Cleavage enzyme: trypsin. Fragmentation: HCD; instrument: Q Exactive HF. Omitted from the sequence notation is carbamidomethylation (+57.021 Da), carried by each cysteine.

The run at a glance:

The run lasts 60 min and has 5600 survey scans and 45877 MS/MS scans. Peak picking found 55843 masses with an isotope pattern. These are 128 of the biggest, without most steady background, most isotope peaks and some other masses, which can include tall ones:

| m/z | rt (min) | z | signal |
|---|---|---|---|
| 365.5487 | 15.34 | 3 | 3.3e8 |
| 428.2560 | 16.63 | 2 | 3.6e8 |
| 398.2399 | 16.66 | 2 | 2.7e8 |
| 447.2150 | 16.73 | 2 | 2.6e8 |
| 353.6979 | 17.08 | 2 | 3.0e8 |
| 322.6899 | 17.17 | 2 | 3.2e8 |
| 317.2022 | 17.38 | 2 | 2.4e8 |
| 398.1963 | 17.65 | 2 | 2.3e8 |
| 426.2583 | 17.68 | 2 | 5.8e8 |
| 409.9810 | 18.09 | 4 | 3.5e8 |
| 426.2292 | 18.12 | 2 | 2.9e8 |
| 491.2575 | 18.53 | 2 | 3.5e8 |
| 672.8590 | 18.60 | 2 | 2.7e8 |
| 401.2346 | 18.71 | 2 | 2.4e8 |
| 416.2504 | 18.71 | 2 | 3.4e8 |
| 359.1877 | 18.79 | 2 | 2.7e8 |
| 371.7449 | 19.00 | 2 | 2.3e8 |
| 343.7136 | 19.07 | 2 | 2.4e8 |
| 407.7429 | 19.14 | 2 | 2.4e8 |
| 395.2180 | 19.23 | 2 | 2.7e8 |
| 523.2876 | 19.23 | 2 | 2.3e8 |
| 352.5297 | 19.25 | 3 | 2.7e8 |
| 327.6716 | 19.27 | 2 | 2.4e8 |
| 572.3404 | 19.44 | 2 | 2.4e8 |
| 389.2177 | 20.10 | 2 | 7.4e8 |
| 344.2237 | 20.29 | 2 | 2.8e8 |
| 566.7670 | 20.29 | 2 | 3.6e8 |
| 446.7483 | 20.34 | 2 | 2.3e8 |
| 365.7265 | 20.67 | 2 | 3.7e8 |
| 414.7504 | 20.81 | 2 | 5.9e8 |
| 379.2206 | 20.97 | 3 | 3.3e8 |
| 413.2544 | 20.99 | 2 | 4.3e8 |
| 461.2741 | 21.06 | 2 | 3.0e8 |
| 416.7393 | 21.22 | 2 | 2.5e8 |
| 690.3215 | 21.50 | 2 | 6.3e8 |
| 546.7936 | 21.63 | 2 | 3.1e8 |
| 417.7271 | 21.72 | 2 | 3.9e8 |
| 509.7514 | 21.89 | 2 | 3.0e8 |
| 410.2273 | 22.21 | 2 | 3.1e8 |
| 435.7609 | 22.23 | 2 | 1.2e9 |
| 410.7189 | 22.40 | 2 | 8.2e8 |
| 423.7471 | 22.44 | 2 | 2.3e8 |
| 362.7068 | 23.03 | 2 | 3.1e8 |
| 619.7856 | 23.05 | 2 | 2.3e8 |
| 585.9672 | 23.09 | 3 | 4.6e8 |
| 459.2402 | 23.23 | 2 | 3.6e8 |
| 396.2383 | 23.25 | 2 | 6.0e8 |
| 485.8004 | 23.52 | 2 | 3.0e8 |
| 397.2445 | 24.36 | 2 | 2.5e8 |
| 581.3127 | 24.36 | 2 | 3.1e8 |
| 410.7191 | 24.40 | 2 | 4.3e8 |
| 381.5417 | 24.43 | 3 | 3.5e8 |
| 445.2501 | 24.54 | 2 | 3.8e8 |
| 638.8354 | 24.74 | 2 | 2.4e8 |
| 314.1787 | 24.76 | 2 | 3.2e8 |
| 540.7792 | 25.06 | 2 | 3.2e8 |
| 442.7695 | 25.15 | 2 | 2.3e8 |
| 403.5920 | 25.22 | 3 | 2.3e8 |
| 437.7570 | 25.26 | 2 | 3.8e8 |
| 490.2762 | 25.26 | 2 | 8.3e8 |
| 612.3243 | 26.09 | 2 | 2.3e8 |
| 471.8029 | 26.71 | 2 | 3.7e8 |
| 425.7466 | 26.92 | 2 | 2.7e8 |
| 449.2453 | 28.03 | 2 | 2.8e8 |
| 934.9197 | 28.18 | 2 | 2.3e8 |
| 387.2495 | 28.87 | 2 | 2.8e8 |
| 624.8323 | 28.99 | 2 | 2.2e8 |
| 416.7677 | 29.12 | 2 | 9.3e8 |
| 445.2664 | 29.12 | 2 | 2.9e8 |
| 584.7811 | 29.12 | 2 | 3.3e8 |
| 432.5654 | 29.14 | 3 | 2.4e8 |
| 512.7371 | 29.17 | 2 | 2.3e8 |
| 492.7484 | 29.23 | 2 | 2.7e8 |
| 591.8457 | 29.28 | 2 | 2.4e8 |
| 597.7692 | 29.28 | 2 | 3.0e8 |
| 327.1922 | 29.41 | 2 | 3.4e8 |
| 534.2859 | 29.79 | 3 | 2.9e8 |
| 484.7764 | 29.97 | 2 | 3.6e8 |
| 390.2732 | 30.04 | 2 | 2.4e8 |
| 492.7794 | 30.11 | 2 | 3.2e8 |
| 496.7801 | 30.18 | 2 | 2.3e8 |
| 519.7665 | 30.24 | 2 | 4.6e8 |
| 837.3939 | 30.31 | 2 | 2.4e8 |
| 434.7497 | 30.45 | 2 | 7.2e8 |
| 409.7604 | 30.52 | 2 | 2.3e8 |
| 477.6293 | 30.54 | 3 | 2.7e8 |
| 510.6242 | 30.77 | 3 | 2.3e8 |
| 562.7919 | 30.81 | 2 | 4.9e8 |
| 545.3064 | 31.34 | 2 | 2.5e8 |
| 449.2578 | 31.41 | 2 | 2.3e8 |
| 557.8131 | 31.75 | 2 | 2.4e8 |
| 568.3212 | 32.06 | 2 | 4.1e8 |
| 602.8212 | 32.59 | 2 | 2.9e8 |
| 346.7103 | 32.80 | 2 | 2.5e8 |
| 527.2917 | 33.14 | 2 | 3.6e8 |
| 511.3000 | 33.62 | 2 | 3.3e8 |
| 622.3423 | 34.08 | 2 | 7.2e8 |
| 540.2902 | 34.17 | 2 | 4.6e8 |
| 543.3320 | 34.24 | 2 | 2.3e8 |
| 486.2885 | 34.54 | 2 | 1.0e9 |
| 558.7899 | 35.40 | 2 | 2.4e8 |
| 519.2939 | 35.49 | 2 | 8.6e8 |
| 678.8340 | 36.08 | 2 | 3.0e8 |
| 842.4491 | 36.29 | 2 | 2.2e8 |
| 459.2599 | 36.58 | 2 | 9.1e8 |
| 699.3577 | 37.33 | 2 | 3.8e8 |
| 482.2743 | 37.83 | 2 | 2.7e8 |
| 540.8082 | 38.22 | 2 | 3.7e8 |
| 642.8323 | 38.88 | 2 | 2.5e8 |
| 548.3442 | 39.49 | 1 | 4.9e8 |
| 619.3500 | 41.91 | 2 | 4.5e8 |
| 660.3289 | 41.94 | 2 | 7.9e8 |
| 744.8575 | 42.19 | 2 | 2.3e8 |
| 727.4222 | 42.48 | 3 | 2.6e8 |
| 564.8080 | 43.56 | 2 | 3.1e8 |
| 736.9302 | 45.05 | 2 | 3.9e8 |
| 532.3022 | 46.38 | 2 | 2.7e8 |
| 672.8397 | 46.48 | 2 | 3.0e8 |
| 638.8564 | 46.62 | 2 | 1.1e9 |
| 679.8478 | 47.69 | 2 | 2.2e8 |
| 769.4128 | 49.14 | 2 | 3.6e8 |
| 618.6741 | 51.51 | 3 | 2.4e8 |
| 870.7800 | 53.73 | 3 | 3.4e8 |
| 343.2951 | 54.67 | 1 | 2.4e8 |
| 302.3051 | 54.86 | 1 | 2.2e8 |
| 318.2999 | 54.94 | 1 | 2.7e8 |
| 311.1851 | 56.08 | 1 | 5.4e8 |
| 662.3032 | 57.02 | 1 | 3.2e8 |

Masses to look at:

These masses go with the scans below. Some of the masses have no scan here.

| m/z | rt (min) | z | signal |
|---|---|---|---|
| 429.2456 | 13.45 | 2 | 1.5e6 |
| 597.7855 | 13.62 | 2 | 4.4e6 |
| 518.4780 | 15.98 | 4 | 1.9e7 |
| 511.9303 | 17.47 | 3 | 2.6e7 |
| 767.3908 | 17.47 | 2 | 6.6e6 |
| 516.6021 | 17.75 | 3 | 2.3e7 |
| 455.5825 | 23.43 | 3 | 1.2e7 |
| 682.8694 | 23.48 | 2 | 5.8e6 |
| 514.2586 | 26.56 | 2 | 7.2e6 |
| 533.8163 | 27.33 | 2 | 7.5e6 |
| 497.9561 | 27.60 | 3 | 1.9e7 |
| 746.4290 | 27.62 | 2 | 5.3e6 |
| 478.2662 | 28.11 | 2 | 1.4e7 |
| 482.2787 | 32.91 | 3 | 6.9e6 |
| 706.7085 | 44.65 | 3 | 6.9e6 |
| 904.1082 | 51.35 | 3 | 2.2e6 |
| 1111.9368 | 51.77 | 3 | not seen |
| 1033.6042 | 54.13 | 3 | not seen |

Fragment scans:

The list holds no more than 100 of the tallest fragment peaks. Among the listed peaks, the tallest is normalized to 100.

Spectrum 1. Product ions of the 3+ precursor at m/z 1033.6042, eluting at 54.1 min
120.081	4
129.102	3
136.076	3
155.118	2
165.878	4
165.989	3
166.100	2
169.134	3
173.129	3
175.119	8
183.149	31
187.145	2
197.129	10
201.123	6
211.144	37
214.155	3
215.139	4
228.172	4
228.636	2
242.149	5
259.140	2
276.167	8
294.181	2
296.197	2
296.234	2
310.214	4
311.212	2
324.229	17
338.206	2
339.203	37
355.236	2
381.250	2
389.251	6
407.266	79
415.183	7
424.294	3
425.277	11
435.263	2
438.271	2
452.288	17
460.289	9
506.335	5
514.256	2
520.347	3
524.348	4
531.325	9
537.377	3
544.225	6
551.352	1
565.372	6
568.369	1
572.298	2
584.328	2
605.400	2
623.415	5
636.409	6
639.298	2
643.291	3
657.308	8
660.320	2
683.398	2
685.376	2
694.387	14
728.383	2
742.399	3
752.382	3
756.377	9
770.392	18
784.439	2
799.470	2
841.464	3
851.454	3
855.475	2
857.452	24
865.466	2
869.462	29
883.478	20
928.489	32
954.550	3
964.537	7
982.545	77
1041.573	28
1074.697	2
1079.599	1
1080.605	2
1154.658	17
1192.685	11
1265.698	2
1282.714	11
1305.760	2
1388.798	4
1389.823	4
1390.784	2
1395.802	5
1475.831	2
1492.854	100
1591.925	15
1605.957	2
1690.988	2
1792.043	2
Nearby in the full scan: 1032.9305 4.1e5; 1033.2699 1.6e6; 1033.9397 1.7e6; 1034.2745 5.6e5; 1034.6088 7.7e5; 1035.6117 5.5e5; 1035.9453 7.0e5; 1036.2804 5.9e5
Labelled peaks:
175.119	y1 +R
276.167	y2 +T
389.251	y3 +I
460.289	y4 +A
531.325	y5 +A
694.387	y6 +Y
857.452	y7 +Y
928.489	y8 +A
1041.573	y9 +L
1154.658	y10 +L
1282.714	y11 +Q
1395.802	y12 +L
1492.854	y13 +P
1591.925	y14 +V
1690.988	y15 +V
1792.043	y16 +T
197.129	b2 +VP
514.256	b5 +TTD
643.291	b6 +E
756.377	b7 +L
869.462	b8 +L
982.545	b9 +I
1079.599	b10 +P
1192.685	b11 +L
1305.760	b12 +L
259.140	y2-NH3
1265.698	y11-NH3
1475.831	y13-NH3
851.454	b8-H2O
964.537	b9-H2O
1388.798	b13-H2O
169.134	a2
728.383	a7
841.464	a8
954.550	a9
173.129	internal-TV-CO
183.149	internal-IP-CO
187.145	internal-LT-CO
201.123	internal-TV
211.144	internal-IP
214.155	internal-LQ-CO
215.139	internal-LT
242.149	internal-LQ
296.197	internal-VVP
310.214	internal-VPL
324.229	internal-LIP
339.203	internal-PLQ
355.236	internal-LQL
415.183	internal-PTTD
425.277	internal-PLLT
438.271	internal-VPLQ
452.288	internal-PLQL
524.348	internal-PLLTV
544.225	internal-PTTDE
565.372	internal-PLQLL
623.415	internal-PLLTVV
636.409	internal-PLQLLA
657.308	internal-PTTDEL
136.076	Imm-Y
1080.605	b10 isotope
Assignment: VPTTDELLIPLLTVVPLQLLAYYAAITR isolated at M+2 - near certain

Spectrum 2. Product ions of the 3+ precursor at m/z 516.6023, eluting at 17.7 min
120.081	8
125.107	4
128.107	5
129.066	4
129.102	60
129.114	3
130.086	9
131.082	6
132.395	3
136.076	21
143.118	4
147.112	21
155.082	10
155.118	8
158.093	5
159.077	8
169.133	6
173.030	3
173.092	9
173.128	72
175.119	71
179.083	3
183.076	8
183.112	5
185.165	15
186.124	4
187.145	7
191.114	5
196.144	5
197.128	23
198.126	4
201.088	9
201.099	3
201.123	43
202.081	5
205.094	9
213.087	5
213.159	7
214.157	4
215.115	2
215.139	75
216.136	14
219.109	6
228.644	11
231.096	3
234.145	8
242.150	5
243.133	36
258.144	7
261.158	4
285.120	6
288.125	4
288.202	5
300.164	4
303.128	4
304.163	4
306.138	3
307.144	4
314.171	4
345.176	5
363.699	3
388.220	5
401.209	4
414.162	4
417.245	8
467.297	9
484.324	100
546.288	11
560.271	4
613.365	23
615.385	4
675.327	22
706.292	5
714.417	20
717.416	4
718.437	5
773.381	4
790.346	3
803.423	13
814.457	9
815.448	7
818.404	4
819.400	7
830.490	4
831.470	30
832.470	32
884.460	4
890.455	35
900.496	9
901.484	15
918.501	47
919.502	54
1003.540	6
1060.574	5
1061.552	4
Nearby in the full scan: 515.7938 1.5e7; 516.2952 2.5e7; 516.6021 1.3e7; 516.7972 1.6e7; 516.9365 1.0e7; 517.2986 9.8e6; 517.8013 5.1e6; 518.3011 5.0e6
Labelled peaks: no assignments
Assignment: unidentified

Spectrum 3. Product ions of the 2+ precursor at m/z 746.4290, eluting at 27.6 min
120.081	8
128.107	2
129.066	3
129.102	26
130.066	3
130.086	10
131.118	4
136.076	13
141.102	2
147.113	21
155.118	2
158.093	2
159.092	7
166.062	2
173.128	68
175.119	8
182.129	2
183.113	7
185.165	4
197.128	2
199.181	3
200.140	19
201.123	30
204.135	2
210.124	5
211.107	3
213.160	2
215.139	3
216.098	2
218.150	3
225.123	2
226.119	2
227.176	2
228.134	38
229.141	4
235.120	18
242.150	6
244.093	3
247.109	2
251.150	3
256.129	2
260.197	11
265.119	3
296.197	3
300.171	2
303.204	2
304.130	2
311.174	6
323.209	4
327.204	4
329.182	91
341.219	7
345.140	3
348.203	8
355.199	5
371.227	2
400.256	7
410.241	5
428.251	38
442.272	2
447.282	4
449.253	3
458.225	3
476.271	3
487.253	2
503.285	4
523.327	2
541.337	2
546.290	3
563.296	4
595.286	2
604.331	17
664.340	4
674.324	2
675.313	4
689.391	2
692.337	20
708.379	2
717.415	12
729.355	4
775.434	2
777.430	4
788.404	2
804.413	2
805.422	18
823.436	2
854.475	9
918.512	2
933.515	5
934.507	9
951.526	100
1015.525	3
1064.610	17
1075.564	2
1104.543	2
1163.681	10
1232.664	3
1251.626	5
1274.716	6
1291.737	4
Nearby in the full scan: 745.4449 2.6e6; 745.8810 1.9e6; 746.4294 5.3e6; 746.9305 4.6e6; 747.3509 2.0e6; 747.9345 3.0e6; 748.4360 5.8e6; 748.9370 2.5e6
Labelled peaks:
147.113	y1 +K
260.197	y2 +I
503.285	y4 +NE
604.331	y5 +T
717.415	y6 +I
854.475	y7 +H
951.526	y8 +P
476.271	y8++
1064.610	y9 +I
1163.681	y10 +V
1291.737	y11 +Q
201.123	b2 +TV
329.182	b3 +Q
428.251	b4 +V
541.337	b5 +I
1232.664	b11
129.102	y1-H2O
130.086	y1-NH3
371.227	y3-H2O
933.515	y8-H2O
934.507	y8-NH3
1274.716	y11-NH3
183.113	b2-H2O
311.174	b3-H2O
410.241	b4-H2O
523.327	b5-H2O
173.128	a2
400.256	a4
185.165	internal-VI-CO
197.128	internal-IT-H2O
200.140	internal-VQ-CO
213.160	internal-VI
215.139	internal-IT
216.098	internal-TN
228.134	internal-VQ
235.120	internal-PH
244.093	internal-NE
251.150	internal-HI
327.204	internal-VQV
341.219	internal-QVI
345.140	internal-TNE
348.203	internal-IPH
449.253	internal-PHIT
458.225	internal-ITNE
563.296	internal-PHITN
692.337	internal-PHITNE
Assignment: TVQVIPHITNEIK - near certain

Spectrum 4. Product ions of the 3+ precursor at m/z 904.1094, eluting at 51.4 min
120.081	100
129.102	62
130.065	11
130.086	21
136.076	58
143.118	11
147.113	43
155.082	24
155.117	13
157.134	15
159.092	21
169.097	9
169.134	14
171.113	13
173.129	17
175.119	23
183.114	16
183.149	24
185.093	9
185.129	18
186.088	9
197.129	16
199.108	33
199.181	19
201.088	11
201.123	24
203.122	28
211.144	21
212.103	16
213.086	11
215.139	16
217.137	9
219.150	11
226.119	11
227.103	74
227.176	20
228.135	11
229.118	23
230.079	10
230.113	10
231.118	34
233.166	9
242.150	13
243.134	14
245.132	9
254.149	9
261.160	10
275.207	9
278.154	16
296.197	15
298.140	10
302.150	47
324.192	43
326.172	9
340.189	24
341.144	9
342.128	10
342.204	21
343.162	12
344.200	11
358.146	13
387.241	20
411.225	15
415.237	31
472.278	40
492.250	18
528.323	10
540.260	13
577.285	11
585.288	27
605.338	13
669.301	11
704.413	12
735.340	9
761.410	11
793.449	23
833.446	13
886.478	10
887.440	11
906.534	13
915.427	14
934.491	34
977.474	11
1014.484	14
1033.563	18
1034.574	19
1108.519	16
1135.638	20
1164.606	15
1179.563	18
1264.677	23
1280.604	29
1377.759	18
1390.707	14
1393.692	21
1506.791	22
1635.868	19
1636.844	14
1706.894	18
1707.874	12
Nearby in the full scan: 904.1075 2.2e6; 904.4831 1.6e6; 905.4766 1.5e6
Labelled peaks:
147.113	y1 +K
278.154	y2 +M
492.250	y4 +DV
605.338	y5 +L
704.413	y6 +V
833.446	y7 +E
934.491	y8 +T
1033.563	y9 +V
1164.606	y10 +M
1390.707	y12 +PE
231.118	b2 +VM
344.200	b3 +L
735.340	b6 +FDE
129.102	y1-H2O
130.086	y1-NH3
915.427	b8-H2O
203.122	a2
324.192	internal-EVL-H2O
326.172	internal-LDP
342.128	internal-DEP
342.204	internal-EVL
358.146	internal-PEM
585.288	internal-PTSALD
120.081	Imm-F
1034.574	y9 isotope
Assignment: VMLFDEPTSALDPEMVTEVLDVMK isolated at M+1 - near certain

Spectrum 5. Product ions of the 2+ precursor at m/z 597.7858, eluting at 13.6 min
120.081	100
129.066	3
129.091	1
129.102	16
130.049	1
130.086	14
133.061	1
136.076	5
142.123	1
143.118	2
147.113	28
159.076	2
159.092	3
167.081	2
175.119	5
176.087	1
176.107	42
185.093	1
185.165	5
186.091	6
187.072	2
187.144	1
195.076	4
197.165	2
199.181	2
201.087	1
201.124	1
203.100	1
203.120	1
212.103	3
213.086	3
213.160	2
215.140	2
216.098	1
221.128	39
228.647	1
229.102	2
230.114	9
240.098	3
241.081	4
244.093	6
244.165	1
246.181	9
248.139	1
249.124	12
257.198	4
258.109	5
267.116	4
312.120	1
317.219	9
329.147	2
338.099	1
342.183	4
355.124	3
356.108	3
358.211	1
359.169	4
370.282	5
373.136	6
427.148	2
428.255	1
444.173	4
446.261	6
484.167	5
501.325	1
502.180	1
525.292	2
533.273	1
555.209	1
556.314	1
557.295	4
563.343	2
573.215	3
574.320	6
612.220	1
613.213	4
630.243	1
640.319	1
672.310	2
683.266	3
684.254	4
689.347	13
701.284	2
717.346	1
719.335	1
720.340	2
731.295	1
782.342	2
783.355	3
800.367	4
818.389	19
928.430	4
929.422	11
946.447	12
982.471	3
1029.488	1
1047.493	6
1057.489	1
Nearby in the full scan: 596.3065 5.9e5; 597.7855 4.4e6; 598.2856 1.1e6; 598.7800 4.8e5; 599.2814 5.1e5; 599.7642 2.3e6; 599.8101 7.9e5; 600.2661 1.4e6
Labelled peaks:
147.113	y1 +K
246.181	y2 +V
317.219	y3 +A
446.261	y4 +E
574.320	y5 +Q
689.347	y6 +D
818.389	y7 +E
946.447	y8 +Q
1047.493	y9 +T
249.124	b2 +FT
129.102	y1-H2O
130.086	y1-NH3
428.255	y4-H2O
556.314	y5-H2O
557.295	y5-NH3
928.430	y8-H2O
929.422	y8-NH3
1029.488	y9-H2O
359.169	b3-H2O
731.295	b6-H2O
221.128	a2
201.087	internal-EA
212.103	internal-TQ-H2O
216.098	internal-DQ-CO
230.114	internal-TQ
240.098	internal-QE-H2O
244.093	internal-DQ
258.109	internal-QE
329.147	internal-QEA
355.124	internal-QED-H2O
373.136	internal-QED
444.173	internal-DQEA
502.180	internal-EDQE
120.081	Imm-F
Assignment: FTQEDQEAVK - near certain

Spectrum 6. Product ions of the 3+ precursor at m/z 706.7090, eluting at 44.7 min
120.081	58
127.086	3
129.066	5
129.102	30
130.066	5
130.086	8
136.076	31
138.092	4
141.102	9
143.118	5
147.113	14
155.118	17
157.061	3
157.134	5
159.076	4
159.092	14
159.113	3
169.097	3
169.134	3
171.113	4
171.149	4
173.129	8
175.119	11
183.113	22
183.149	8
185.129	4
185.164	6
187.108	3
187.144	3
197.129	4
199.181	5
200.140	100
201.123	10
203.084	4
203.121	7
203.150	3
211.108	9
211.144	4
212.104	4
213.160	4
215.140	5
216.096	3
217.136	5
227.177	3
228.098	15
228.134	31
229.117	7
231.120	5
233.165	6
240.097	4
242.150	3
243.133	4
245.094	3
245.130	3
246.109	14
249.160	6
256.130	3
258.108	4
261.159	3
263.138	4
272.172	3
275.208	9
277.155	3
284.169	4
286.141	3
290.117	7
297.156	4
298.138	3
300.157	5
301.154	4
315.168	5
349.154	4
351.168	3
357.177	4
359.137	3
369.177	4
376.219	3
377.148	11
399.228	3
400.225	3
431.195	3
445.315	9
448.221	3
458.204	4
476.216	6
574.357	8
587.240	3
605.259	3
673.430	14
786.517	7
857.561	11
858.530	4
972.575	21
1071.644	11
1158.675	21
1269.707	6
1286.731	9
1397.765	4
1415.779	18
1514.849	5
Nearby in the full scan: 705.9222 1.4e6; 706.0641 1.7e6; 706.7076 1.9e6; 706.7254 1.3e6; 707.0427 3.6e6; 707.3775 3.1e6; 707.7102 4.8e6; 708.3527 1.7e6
Labelled peaks:
147.113	y1 +K
275.208	y2 +K
445.315	y4 +GI
574.357	y5 +E
673.430	y6 +V
786.517	y7 +I
857.561	y8 +A
972.575	y9 +D
1071.644	y10 +V
1158.675	y11 +S
1286.731	y12 +Q
1415.779	y13 +E
1514.849	y14 +V
228.134	b2 +NL
315.168	b3 +S
129.102	y1-H2O
130.086	y1-NH3
1269.707	y12-NH3
1397.765	y13-H2O
211.108	b2-NH3
297.156	b3-H2O
298.138	b3-NH3
200.140	a2
228.098	internal-SSA-H2O
246.109	internal-SSA
286.141	internal-VDA
290.117	internal-SAM
300.157	internal-DAI
357.177	internal-VEQ
377.148	internal-SSAM
399.228	internal-VDAI
431.195	internal-AMVE
Assignment: NLSSAMVEQSVDAIVEGIKK - near certain

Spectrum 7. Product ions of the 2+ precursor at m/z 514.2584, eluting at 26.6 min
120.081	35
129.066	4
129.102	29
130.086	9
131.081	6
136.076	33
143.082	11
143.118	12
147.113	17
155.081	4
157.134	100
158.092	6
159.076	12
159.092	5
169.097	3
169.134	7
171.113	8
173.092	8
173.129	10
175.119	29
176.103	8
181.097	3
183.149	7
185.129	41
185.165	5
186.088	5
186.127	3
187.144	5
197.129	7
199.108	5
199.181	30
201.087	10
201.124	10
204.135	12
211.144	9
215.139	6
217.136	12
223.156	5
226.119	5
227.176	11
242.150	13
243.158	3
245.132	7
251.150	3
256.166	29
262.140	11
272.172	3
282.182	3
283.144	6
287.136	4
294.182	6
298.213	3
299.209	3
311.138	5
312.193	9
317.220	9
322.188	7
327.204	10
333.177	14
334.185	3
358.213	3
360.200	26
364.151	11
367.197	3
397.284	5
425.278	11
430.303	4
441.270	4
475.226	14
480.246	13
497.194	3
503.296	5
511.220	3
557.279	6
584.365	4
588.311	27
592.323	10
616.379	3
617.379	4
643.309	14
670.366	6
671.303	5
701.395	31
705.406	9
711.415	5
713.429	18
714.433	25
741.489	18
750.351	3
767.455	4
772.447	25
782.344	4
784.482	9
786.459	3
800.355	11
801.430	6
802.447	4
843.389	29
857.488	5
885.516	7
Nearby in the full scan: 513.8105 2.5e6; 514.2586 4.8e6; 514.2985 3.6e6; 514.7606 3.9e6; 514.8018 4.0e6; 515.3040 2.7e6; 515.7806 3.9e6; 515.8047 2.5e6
Labelled peaks:
147.113	y1 +K
262.140	y2 +D
333.177	y3 +A
480.246	y4 +F
643.309	y5 +Y
843.389	y7 +AE
185.129	b2 +AL
256.166	b3 +A
129.102	y1-H2O
130.086	y1-NH3
367.197	b4-H2O
157.134	a2
364.151	internal-AEY
511.220	internal-AEYF
120.081	Imm-F
136.076	Imm-Y
Assignment: ALAEYFADK - near certain

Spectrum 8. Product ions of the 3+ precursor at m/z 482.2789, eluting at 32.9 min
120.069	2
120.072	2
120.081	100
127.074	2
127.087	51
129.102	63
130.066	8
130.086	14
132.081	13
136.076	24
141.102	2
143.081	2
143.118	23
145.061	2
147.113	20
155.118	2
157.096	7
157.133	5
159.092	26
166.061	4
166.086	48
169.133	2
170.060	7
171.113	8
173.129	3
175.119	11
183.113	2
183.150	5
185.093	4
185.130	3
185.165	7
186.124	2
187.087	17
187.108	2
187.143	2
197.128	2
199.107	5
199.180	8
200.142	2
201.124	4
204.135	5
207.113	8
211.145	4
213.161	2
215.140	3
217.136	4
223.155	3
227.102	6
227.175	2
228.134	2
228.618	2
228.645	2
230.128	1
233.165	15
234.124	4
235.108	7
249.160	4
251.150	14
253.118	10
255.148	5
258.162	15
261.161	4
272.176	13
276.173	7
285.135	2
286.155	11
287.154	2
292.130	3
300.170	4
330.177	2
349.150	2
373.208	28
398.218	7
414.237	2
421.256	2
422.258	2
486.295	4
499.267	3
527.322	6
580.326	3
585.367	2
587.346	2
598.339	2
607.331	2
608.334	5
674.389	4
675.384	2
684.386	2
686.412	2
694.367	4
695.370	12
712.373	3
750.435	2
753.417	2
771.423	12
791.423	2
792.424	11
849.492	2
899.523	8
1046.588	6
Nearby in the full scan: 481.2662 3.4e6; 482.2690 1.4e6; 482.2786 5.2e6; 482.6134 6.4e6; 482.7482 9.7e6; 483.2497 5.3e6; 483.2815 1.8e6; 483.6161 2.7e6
Labelled peaks:
147.113	y1 +K
373.208	y3 +PE
187.108	y3++
486.295	y4 +L
585.367	y5 +V
771.423	y7 +GE
899.523	y8 +K
1046.588	y9 +F
286.155	b2 +VW
129.102	y1-H2O
130.086	y1-NH3
753.417	y7-H2O
258.162	a2
414.237	internal-KGEV
120.081	Imm-F
159.092	Imm-W
Assignment: VWIFKGEVLPEK - very likely

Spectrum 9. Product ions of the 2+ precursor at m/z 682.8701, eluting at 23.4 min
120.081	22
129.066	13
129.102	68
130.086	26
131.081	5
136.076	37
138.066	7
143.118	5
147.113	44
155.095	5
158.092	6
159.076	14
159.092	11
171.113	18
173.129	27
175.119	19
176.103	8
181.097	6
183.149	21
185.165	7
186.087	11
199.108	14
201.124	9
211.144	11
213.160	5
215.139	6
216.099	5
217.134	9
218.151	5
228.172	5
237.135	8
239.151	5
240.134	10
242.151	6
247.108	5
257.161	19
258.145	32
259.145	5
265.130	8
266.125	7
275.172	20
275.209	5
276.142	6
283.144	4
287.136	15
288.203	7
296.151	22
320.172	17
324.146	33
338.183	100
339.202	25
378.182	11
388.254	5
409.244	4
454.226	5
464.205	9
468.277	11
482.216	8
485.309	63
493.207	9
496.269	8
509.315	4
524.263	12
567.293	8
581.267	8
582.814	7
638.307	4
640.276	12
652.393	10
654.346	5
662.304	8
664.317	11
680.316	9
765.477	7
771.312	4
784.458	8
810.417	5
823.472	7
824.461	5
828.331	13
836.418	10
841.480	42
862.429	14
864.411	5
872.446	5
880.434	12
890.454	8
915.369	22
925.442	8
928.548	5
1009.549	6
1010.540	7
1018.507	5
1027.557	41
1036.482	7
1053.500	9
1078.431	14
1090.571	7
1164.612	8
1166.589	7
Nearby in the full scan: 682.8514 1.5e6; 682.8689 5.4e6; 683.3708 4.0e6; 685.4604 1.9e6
Labelled peaks:
147.113	y1 +K
275.172	y2 +Q
388.254	y3 +L
485.309	y4 +P
784.458	y7 +TPT
841.480	y8 +G
1027.557	y9 +W
1164.612	y10 +H
582.814	y10++
201.124	b2 +TV
338.183	b3 +H
524.263	b4 +W
880.434	b8
1090.571	b10 +PL
129.102	y1-H2O
130.086	y1-NH3
257.161	y2-H2O
258.145	y2-NH3
823.472	y8-H2O
1009.549	y9-H2O
1010.540	y9-NH3
320.172	b3-H2O
664.317	b6-H2O
862.429	b8-H2O
173.129	a2
496.269	a4
131.081	internal-GT-CO
159.076	internal-GT
171.113	internal-TP-CO
181.097	internal-TP-H2O
183.149	internal-PL-CO
199.108	internal-TP
211.144	internal-PL
237.135	internal-VH
242.151	internal-LQ
296.151	internal-HW-CO
324.146	internal-HW
339.202	internal-PLQ
409.244	internal-PTPL
482.216	internal-HWGT
159.092	Imm-W
Assignment: TVHWGTPTPLQK - near certain

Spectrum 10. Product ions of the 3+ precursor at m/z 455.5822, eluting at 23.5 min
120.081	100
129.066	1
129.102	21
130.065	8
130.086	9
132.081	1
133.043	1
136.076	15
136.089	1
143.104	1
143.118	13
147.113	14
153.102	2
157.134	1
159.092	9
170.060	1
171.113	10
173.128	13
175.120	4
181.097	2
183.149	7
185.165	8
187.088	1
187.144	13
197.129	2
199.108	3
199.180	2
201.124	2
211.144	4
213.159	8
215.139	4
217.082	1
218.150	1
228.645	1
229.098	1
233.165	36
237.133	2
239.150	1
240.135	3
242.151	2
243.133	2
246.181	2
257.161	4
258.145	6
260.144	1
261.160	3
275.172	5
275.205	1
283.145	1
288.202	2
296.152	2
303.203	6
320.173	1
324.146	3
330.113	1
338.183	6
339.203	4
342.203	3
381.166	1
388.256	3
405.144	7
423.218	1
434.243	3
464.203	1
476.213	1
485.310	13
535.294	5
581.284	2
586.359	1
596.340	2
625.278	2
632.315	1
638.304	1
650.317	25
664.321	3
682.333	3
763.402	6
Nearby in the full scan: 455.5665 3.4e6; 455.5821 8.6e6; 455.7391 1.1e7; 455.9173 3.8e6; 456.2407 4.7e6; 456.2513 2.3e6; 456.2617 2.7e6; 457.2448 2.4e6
The same neutral mass as scan 9, at another charge and at about the same time. The peaks in common include scan 9's b2, b3, y1, y2, y3 and y4.
Labelled peaks:
147.113	y1 +K
275.172	y2 +Q
388.256	y3 +L
485.310	y4 +P
586.359	y5 +T
201.124	b2 +TV
338.183	b3 +H
581.284	b5 +WG
682.333	b6 +T
129.102	y1-H2O
130.086	y1-NH3
257.161	y2-H2O
258.145	y2-NH3
320.173	b3-H2O
664.321	b6-H2O
173.128	a2
339.203	internal-PLQ
381.166	internal-HWG
159.092	Imm-W
Assignment: TVHWGTPTPLQK - near certain

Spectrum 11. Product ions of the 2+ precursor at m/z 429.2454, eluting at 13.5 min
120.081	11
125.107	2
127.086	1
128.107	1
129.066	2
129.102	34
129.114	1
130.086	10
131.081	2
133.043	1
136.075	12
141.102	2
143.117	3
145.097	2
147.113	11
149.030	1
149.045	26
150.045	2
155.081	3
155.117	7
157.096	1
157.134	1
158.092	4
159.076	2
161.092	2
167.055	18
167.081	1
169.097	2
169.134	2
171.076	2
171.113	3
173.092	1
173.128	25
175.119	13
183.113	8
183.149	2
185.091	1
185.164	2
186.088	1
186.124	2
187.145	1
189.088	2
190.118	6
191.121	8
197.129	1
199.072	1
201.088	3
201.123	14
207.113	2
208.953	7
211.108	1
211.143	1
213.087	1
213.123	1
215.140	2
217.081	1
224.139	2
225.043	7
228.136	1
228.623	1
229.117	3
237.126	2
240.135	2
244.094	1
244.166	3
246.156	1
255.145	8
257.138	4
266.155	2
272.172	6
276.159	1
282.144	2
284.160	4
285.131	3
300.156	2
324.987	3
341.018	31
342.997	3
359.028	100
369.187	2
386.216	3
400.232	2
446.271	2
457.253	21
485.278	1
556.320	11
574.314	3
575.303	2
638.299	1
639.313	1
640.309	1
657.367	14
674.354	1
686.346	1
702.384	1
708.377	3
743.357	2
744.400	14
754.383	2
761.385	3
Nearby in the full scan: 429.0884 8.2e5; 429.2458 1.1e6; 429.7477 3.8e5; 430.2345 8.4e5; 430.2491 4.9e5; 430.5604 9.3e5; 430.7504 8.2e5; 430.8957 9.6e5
Labelled peaks:
175.119	y1 +R
272.172	y2 +P
386.216	y3 +N
457.253	y4 +A
556.320	y5 +V
657.367	y6 +T
744.400	y7 +S
201.123	b2 +LS
158.092	y1-NH3
255.145	y2-NH3
369.187	y3-NH3
183.113	b2-H2O
284.160	b3-H2O
173.128	a2
129.114	Imm-R
Assignment: LSTVANPR - near certain

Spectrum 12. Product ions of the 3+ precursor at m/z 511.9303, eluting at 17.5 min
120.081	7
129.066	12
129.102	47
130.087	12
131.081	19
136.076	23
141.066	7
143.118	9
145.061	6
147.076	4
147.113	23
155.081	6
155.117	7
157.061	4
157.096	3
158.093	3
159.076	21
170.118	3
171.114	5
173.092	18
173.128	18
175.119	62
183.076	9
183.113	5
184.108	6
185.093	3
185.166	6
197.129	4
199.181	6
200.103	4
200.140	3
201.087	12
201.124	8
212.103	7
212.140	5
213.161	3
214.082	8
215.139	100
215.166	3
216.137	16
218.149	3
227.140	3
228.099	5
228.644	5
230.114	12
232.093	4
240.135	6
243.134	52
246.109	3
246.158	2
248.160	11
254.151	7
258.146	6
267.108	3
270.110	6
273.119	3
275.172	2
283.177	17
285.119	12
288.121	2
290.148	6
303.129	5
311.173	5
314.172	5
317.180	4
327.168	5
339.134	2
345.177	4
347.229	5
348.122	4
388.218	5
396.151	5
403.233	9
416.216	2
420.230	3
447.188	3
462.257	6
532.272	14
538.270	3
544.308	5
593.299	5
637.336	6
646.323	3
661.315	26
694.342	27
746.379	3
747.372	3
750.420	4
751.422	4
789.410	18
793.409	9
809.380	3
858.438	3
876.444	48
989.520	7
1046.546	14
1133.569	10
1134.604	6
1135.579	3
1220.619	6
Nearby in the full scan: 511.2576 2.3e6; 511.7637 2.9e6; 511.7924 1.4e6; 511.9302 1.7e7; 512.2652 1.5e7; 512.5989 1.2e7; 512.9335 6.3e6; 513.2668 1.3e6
Labelled peaks:
175.119	y1 +R
290.148	y2 +D
403.233	y3 +I
532.272	y4 +E
661.315	y5 +E
789.410	y6 +K
876.444	y7 +S
989.520	y8 +L
1046.546	y9 +G
1133.569	y10 +S
1220.619	y11 +S
646.323	y12++ +A
243.134	b2 +IE
314.172	b3 +A
158.093	y1-NH3
273.119	y2-NH3
858.438	y7-H2O
215.139	a2
214.082	internal-SSG-H2O
228.099	internal-ASS-H2O
232.093	internal-SSG
240.135	internal-SGL-H2O
246.109	internal-ASS
258.146	internal-SGL
270.110	internal-EAS-H2O
288.121	internal-EAS
303.129	internal-ASSG
327.168	internal-SKE-H2O
345.177	internal-SKE
Assignment: IEASSGLSKEEIDR - near certain

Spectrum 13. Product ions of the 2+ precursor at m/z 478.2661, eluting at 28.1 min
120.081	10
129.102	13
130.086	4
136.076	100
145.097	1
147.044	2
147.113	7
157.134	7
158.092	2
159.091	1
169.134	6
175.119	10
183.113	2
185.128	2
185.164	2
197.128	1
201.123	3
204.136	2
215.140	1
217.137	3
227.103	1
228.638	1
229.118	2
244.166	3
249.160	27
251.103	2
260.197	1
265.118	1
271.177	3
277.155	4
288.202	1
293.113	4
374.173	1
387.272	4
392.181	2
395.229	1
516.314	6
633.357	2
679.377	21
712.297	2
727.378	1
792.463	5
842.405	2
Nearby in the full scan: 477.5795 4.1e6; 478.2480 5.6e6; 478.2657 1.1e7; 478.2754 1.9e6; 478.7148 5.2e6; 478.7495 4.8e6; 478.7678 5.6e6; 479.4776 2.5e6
Labelled peaks:
175.119	y1 +R
288.202	y2 +I
387.272	y3 +V
516.314	y4 +E
679.377	y5 +Y
792.463	y6 +L
277.155	b2 +YL
158.092	y1-NH3
271.177	y2-NH3
249.160	a2
201.123	internal-EV-CO
229.118	internal-EV
265.118	internal-YE-CO
293.113	internal-YE
374.173	internal-YEV-H2O
392.181	internal-YEV
136.076	Imm-Y
Assignment: YLYEVIR - very likely

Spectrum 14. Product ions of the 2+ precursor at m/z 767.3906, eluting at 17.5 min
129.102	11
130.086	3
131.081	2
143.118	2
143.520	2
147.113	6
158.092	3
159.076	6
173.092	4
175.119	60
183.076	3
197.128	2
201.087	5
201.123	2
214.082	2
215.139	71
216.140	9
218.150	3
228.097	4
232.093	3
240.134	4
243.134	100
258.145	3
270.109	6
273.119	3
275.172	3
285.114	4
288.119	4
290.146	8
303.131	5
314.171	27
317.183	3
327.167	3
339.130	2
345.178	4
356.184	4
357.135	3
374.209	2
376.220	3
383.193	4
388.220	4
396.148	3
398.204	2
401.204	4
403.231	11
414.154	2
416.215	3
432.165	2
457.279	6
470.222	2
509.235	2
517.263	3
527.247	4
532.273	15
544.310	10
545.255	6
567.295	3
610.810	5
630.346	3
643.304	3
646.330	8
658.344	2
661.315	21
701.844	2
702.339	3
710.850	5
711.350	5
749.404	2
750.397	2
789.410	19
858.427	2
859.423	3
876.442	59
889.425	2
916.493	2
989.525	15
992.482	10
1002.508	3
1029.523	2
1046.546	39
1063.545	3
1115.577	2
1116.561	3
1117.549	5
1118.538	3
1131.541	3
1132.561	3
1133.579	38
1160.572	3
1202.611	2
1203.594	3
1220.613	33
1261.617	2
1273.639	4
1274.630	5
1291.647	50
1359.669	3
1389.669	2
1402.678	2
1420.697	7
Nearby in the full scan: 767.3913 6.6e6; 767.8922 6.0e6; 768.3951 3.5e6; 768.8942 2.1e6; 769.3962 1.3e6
Same neutral mass as scan 12, in a different charge state and at about the same time. Shared peaks include scan 12's y5, y6, y7, y8, y9, y10, y11 and y12++.
Labelled peaks:
175.119	y1 +R
290.146	y2 +D
403.231	y3 +I
532.273	y4 +E
661.315	y5 +E
789.410	y6 +K
876.442	y7 +S
989.525	y8 +L
1046.546	y9 +G
1133.579	y10 +S
567.295	y10++
1220.613	y11 +S
610.810	y11++
1291.647	y12 +A
646.330	y12++
1420.697	y13 +E
710.850	y13++
243.134	b2 +IE
314.171	b3 +A
401.204	b4 +S
545.255	b6 +SG
658.344	b7 +L
1002.508	b10 +SKE
1359.669	b13 +EID
158.092	y1-NH3
273.119	y2-NH3
643.304	y5-H2O
858.427	y7-H2O
859.423	y7-NH3
1029.523	y9-NH3
1115.577	y10-H2O
1116.561	y10-NH3
1202.611	y11-H2O
1203.594	y11-NH3
1273.639	y12-H2O
1274.630	y12-NH3
1402.678	y13-H2O
701.844	y13-H2O++
702.339	y13-NH3++
383.193	b4-H2O
470.222	b5-H2O
527.247	b6-H2O
215.139	a2
517.263	a6
630.346	a7
131.081	internal-AS-CO
159.076	internal-AS
173.092	internal-EA-CO
183.076	internal-EA-H2O
201.087	internal-EA
201.123	internal-LS
214.082	internal-SSG-H2O
232.093	internal-SSG
240.134	internal-KE-H2O
258.145	internal-KE
270.109	internal-EAS-H2O
288.119	internal-EAS
303.131	internal-ASSG
327.167	internal-SKE-H2O
345.178	internal-SKE
216.140	a2 isotope
711.350	y13++ isotope
Assignment: IEASSGLSKEEIDR - near certain

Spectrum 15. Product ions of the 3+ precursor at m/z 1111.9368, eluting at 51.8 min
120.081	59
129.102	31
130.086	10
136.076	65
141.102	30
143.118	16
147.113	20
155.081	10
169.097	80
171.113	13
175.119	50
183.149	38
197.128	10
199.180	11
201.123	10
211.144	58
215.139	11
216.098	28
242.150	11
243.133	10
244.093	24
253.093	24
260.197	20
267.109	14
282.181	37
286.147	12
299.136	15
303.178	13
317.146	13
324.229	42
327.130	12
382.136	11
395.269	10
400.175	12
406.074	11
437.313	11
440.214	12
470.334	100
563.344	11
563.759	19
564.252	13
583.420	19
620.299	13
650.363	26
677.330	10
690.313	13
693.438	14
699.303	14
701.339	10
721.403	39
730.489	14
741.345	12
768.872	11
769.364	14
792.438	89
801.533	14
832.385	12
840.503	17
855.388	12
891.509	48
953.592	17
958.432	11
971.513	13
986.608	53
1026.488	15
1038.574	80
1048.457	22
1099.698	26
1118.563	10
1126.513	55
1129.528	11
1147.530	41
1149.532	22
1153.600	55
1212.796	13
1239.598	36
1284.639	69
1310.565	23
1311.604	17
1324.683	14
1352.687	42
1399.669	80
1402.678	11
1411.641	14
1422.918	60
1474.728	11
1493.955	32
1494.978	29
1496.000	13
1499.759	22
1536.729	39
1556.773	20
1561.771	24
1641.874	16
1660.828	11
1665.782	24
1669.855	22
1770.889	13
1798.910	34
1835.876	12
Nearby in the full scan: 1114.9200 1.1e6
Labelled peaks:
147.113	y1 +K
260.197	y2 +L
470.334	y4 +PL
583.420	y5 +L
730.489	y6 +F
801.533	y7 +A
986.608	y9 +GQ
1099.698	y10 +L
1422.918	y13 +PLL
1493.955	y14 +A
244.093	b2 +NE
701.339	b6
832.385	b7 +M
1048.457	b9 +SE
1147.530	b10 +V
1411.641	b12 +YT
129.102	y1-H2O
130.086	y1-NH3
953.592	y18-NH3++
327.130	b3-H2O
440.214	b4-H2O
1129.528	b10-H2O
855.388	b15-H2O++
216.098	a2
317.146	a3
282.181	internal-IAP
324.229	internal-PLL
395.269	internal-IAPL
437.313	internal-PLLL
120.081	Imm-F
136.076	Imm-Y
Assignment: NETLKDMSEVYTTNTIAPLLLGQAFLPLLK - near certain

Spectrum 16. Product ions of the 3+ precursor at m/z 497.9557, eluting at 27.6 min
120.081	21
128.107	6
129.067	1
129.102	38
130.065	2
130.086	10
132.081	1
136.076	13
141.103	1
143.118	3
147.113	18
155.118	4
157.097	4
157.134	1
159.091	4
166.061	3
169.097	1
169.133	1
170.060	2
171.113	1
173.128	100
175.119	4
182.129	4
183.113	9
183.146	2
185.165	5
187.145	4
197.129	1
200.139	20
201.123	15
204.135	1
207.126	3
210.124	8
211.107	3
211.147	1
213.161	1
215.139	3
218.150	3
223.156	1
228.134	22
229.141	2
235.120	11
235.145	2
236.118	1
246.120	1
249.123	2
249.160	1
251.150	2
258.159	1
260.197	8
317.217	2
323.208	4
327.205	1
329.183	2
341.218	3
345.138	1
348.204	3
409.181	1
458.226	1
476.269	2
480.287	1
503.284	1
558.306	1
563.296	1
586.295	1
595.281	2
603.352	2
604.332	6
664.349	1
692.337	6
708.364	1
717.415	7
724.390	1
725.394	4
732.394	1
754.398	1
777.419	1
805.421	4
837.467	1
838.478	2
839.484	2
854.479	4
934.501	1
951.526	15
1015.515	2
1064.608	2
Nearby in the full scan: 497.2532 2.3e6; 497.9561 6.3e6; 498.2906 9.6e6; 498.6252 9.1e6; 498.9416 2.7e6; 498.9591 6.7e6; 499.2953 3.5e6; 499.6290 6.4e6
Same neutral mass as scan 3, at another charge and at about the same time. The peaks in common include that scan's y2, y4, y5, y6, y7, y8, y8++ and y9.
Labelled peaks:
147.113	y1 +K
260.197	y2 +I
503.284	y4 +NE
604.332	y5 +T
717.415	y6 +I
854.479	y7 +H
951.526	y8 +P
476.269	y8++
1064.608	y9 +I
201.123	b2 +TV
329.183	b3 +Q
129.102	y1-H2O
130.086	y1-NH3
934.501	y8-NH3
183.113	b2-H2O
173.128	a2
185.165	internal-VI-CO
187.145	internal-IT-CO
197.129	internal-IT-H2O
200.139	internal-VQ-CO
207.126	internal-PH-CO
213.161	internal-VI
215.139	internal-IT
223.156	internal-HI-CO
228.134	internal-VQ
235.120	internal-PH
251.150	internal-HI
327.205	internal-VQV
341.218	internal-QVI
345.138	internal-TNE
348.204	internal-IPH
458.226	internal-ITNE
563.296	internal-PHITN
692.337	internal-PHITNE
Assignment: TVQVIPHITNEIK - near certain

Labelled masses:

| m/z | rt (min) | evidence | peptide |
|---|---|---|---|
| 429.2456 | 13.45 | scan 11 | LSTVANPR |
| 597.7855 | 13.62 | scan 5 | FTQEDQEAVK |
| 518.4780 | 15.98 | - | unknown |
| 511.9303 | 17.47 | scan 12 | IEASSGLSKEEIDR |
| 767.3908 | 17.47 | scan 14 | IEASSGLSKEEIDR |
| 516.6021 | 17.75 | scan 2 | unknown |
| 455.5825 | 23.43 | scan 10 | TVHWGTPTPLQK |
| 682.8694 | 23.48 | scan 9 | TVHWGTPTPLQK |
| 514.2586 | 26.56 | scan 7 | ALAEYFADK |
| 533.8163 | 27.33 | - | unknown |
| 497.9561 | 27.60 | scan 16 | TVQVIPHITNEIK |
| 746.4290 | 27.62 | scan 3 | TVQVIPHITNEIK |
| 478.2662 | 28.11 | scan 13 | YLYEVIR |
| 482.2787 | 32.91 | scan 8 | VWIFKGEVLPEK |
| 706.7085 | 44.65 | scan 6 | NLSSAMVEQSVDAIVEGIKK |
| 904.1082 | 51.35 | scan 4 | VMLFDEPTSALDPEMVTEVLDVMK isolated at M+1 |
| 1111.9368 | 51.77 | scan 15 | NETLKDMSEVYTTNTIAPLLLGQAFLPLLK |
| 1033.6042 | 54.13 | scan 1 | VPTTDELLIPLLTVVPLQLLAYYAAITR isolated at M+2 |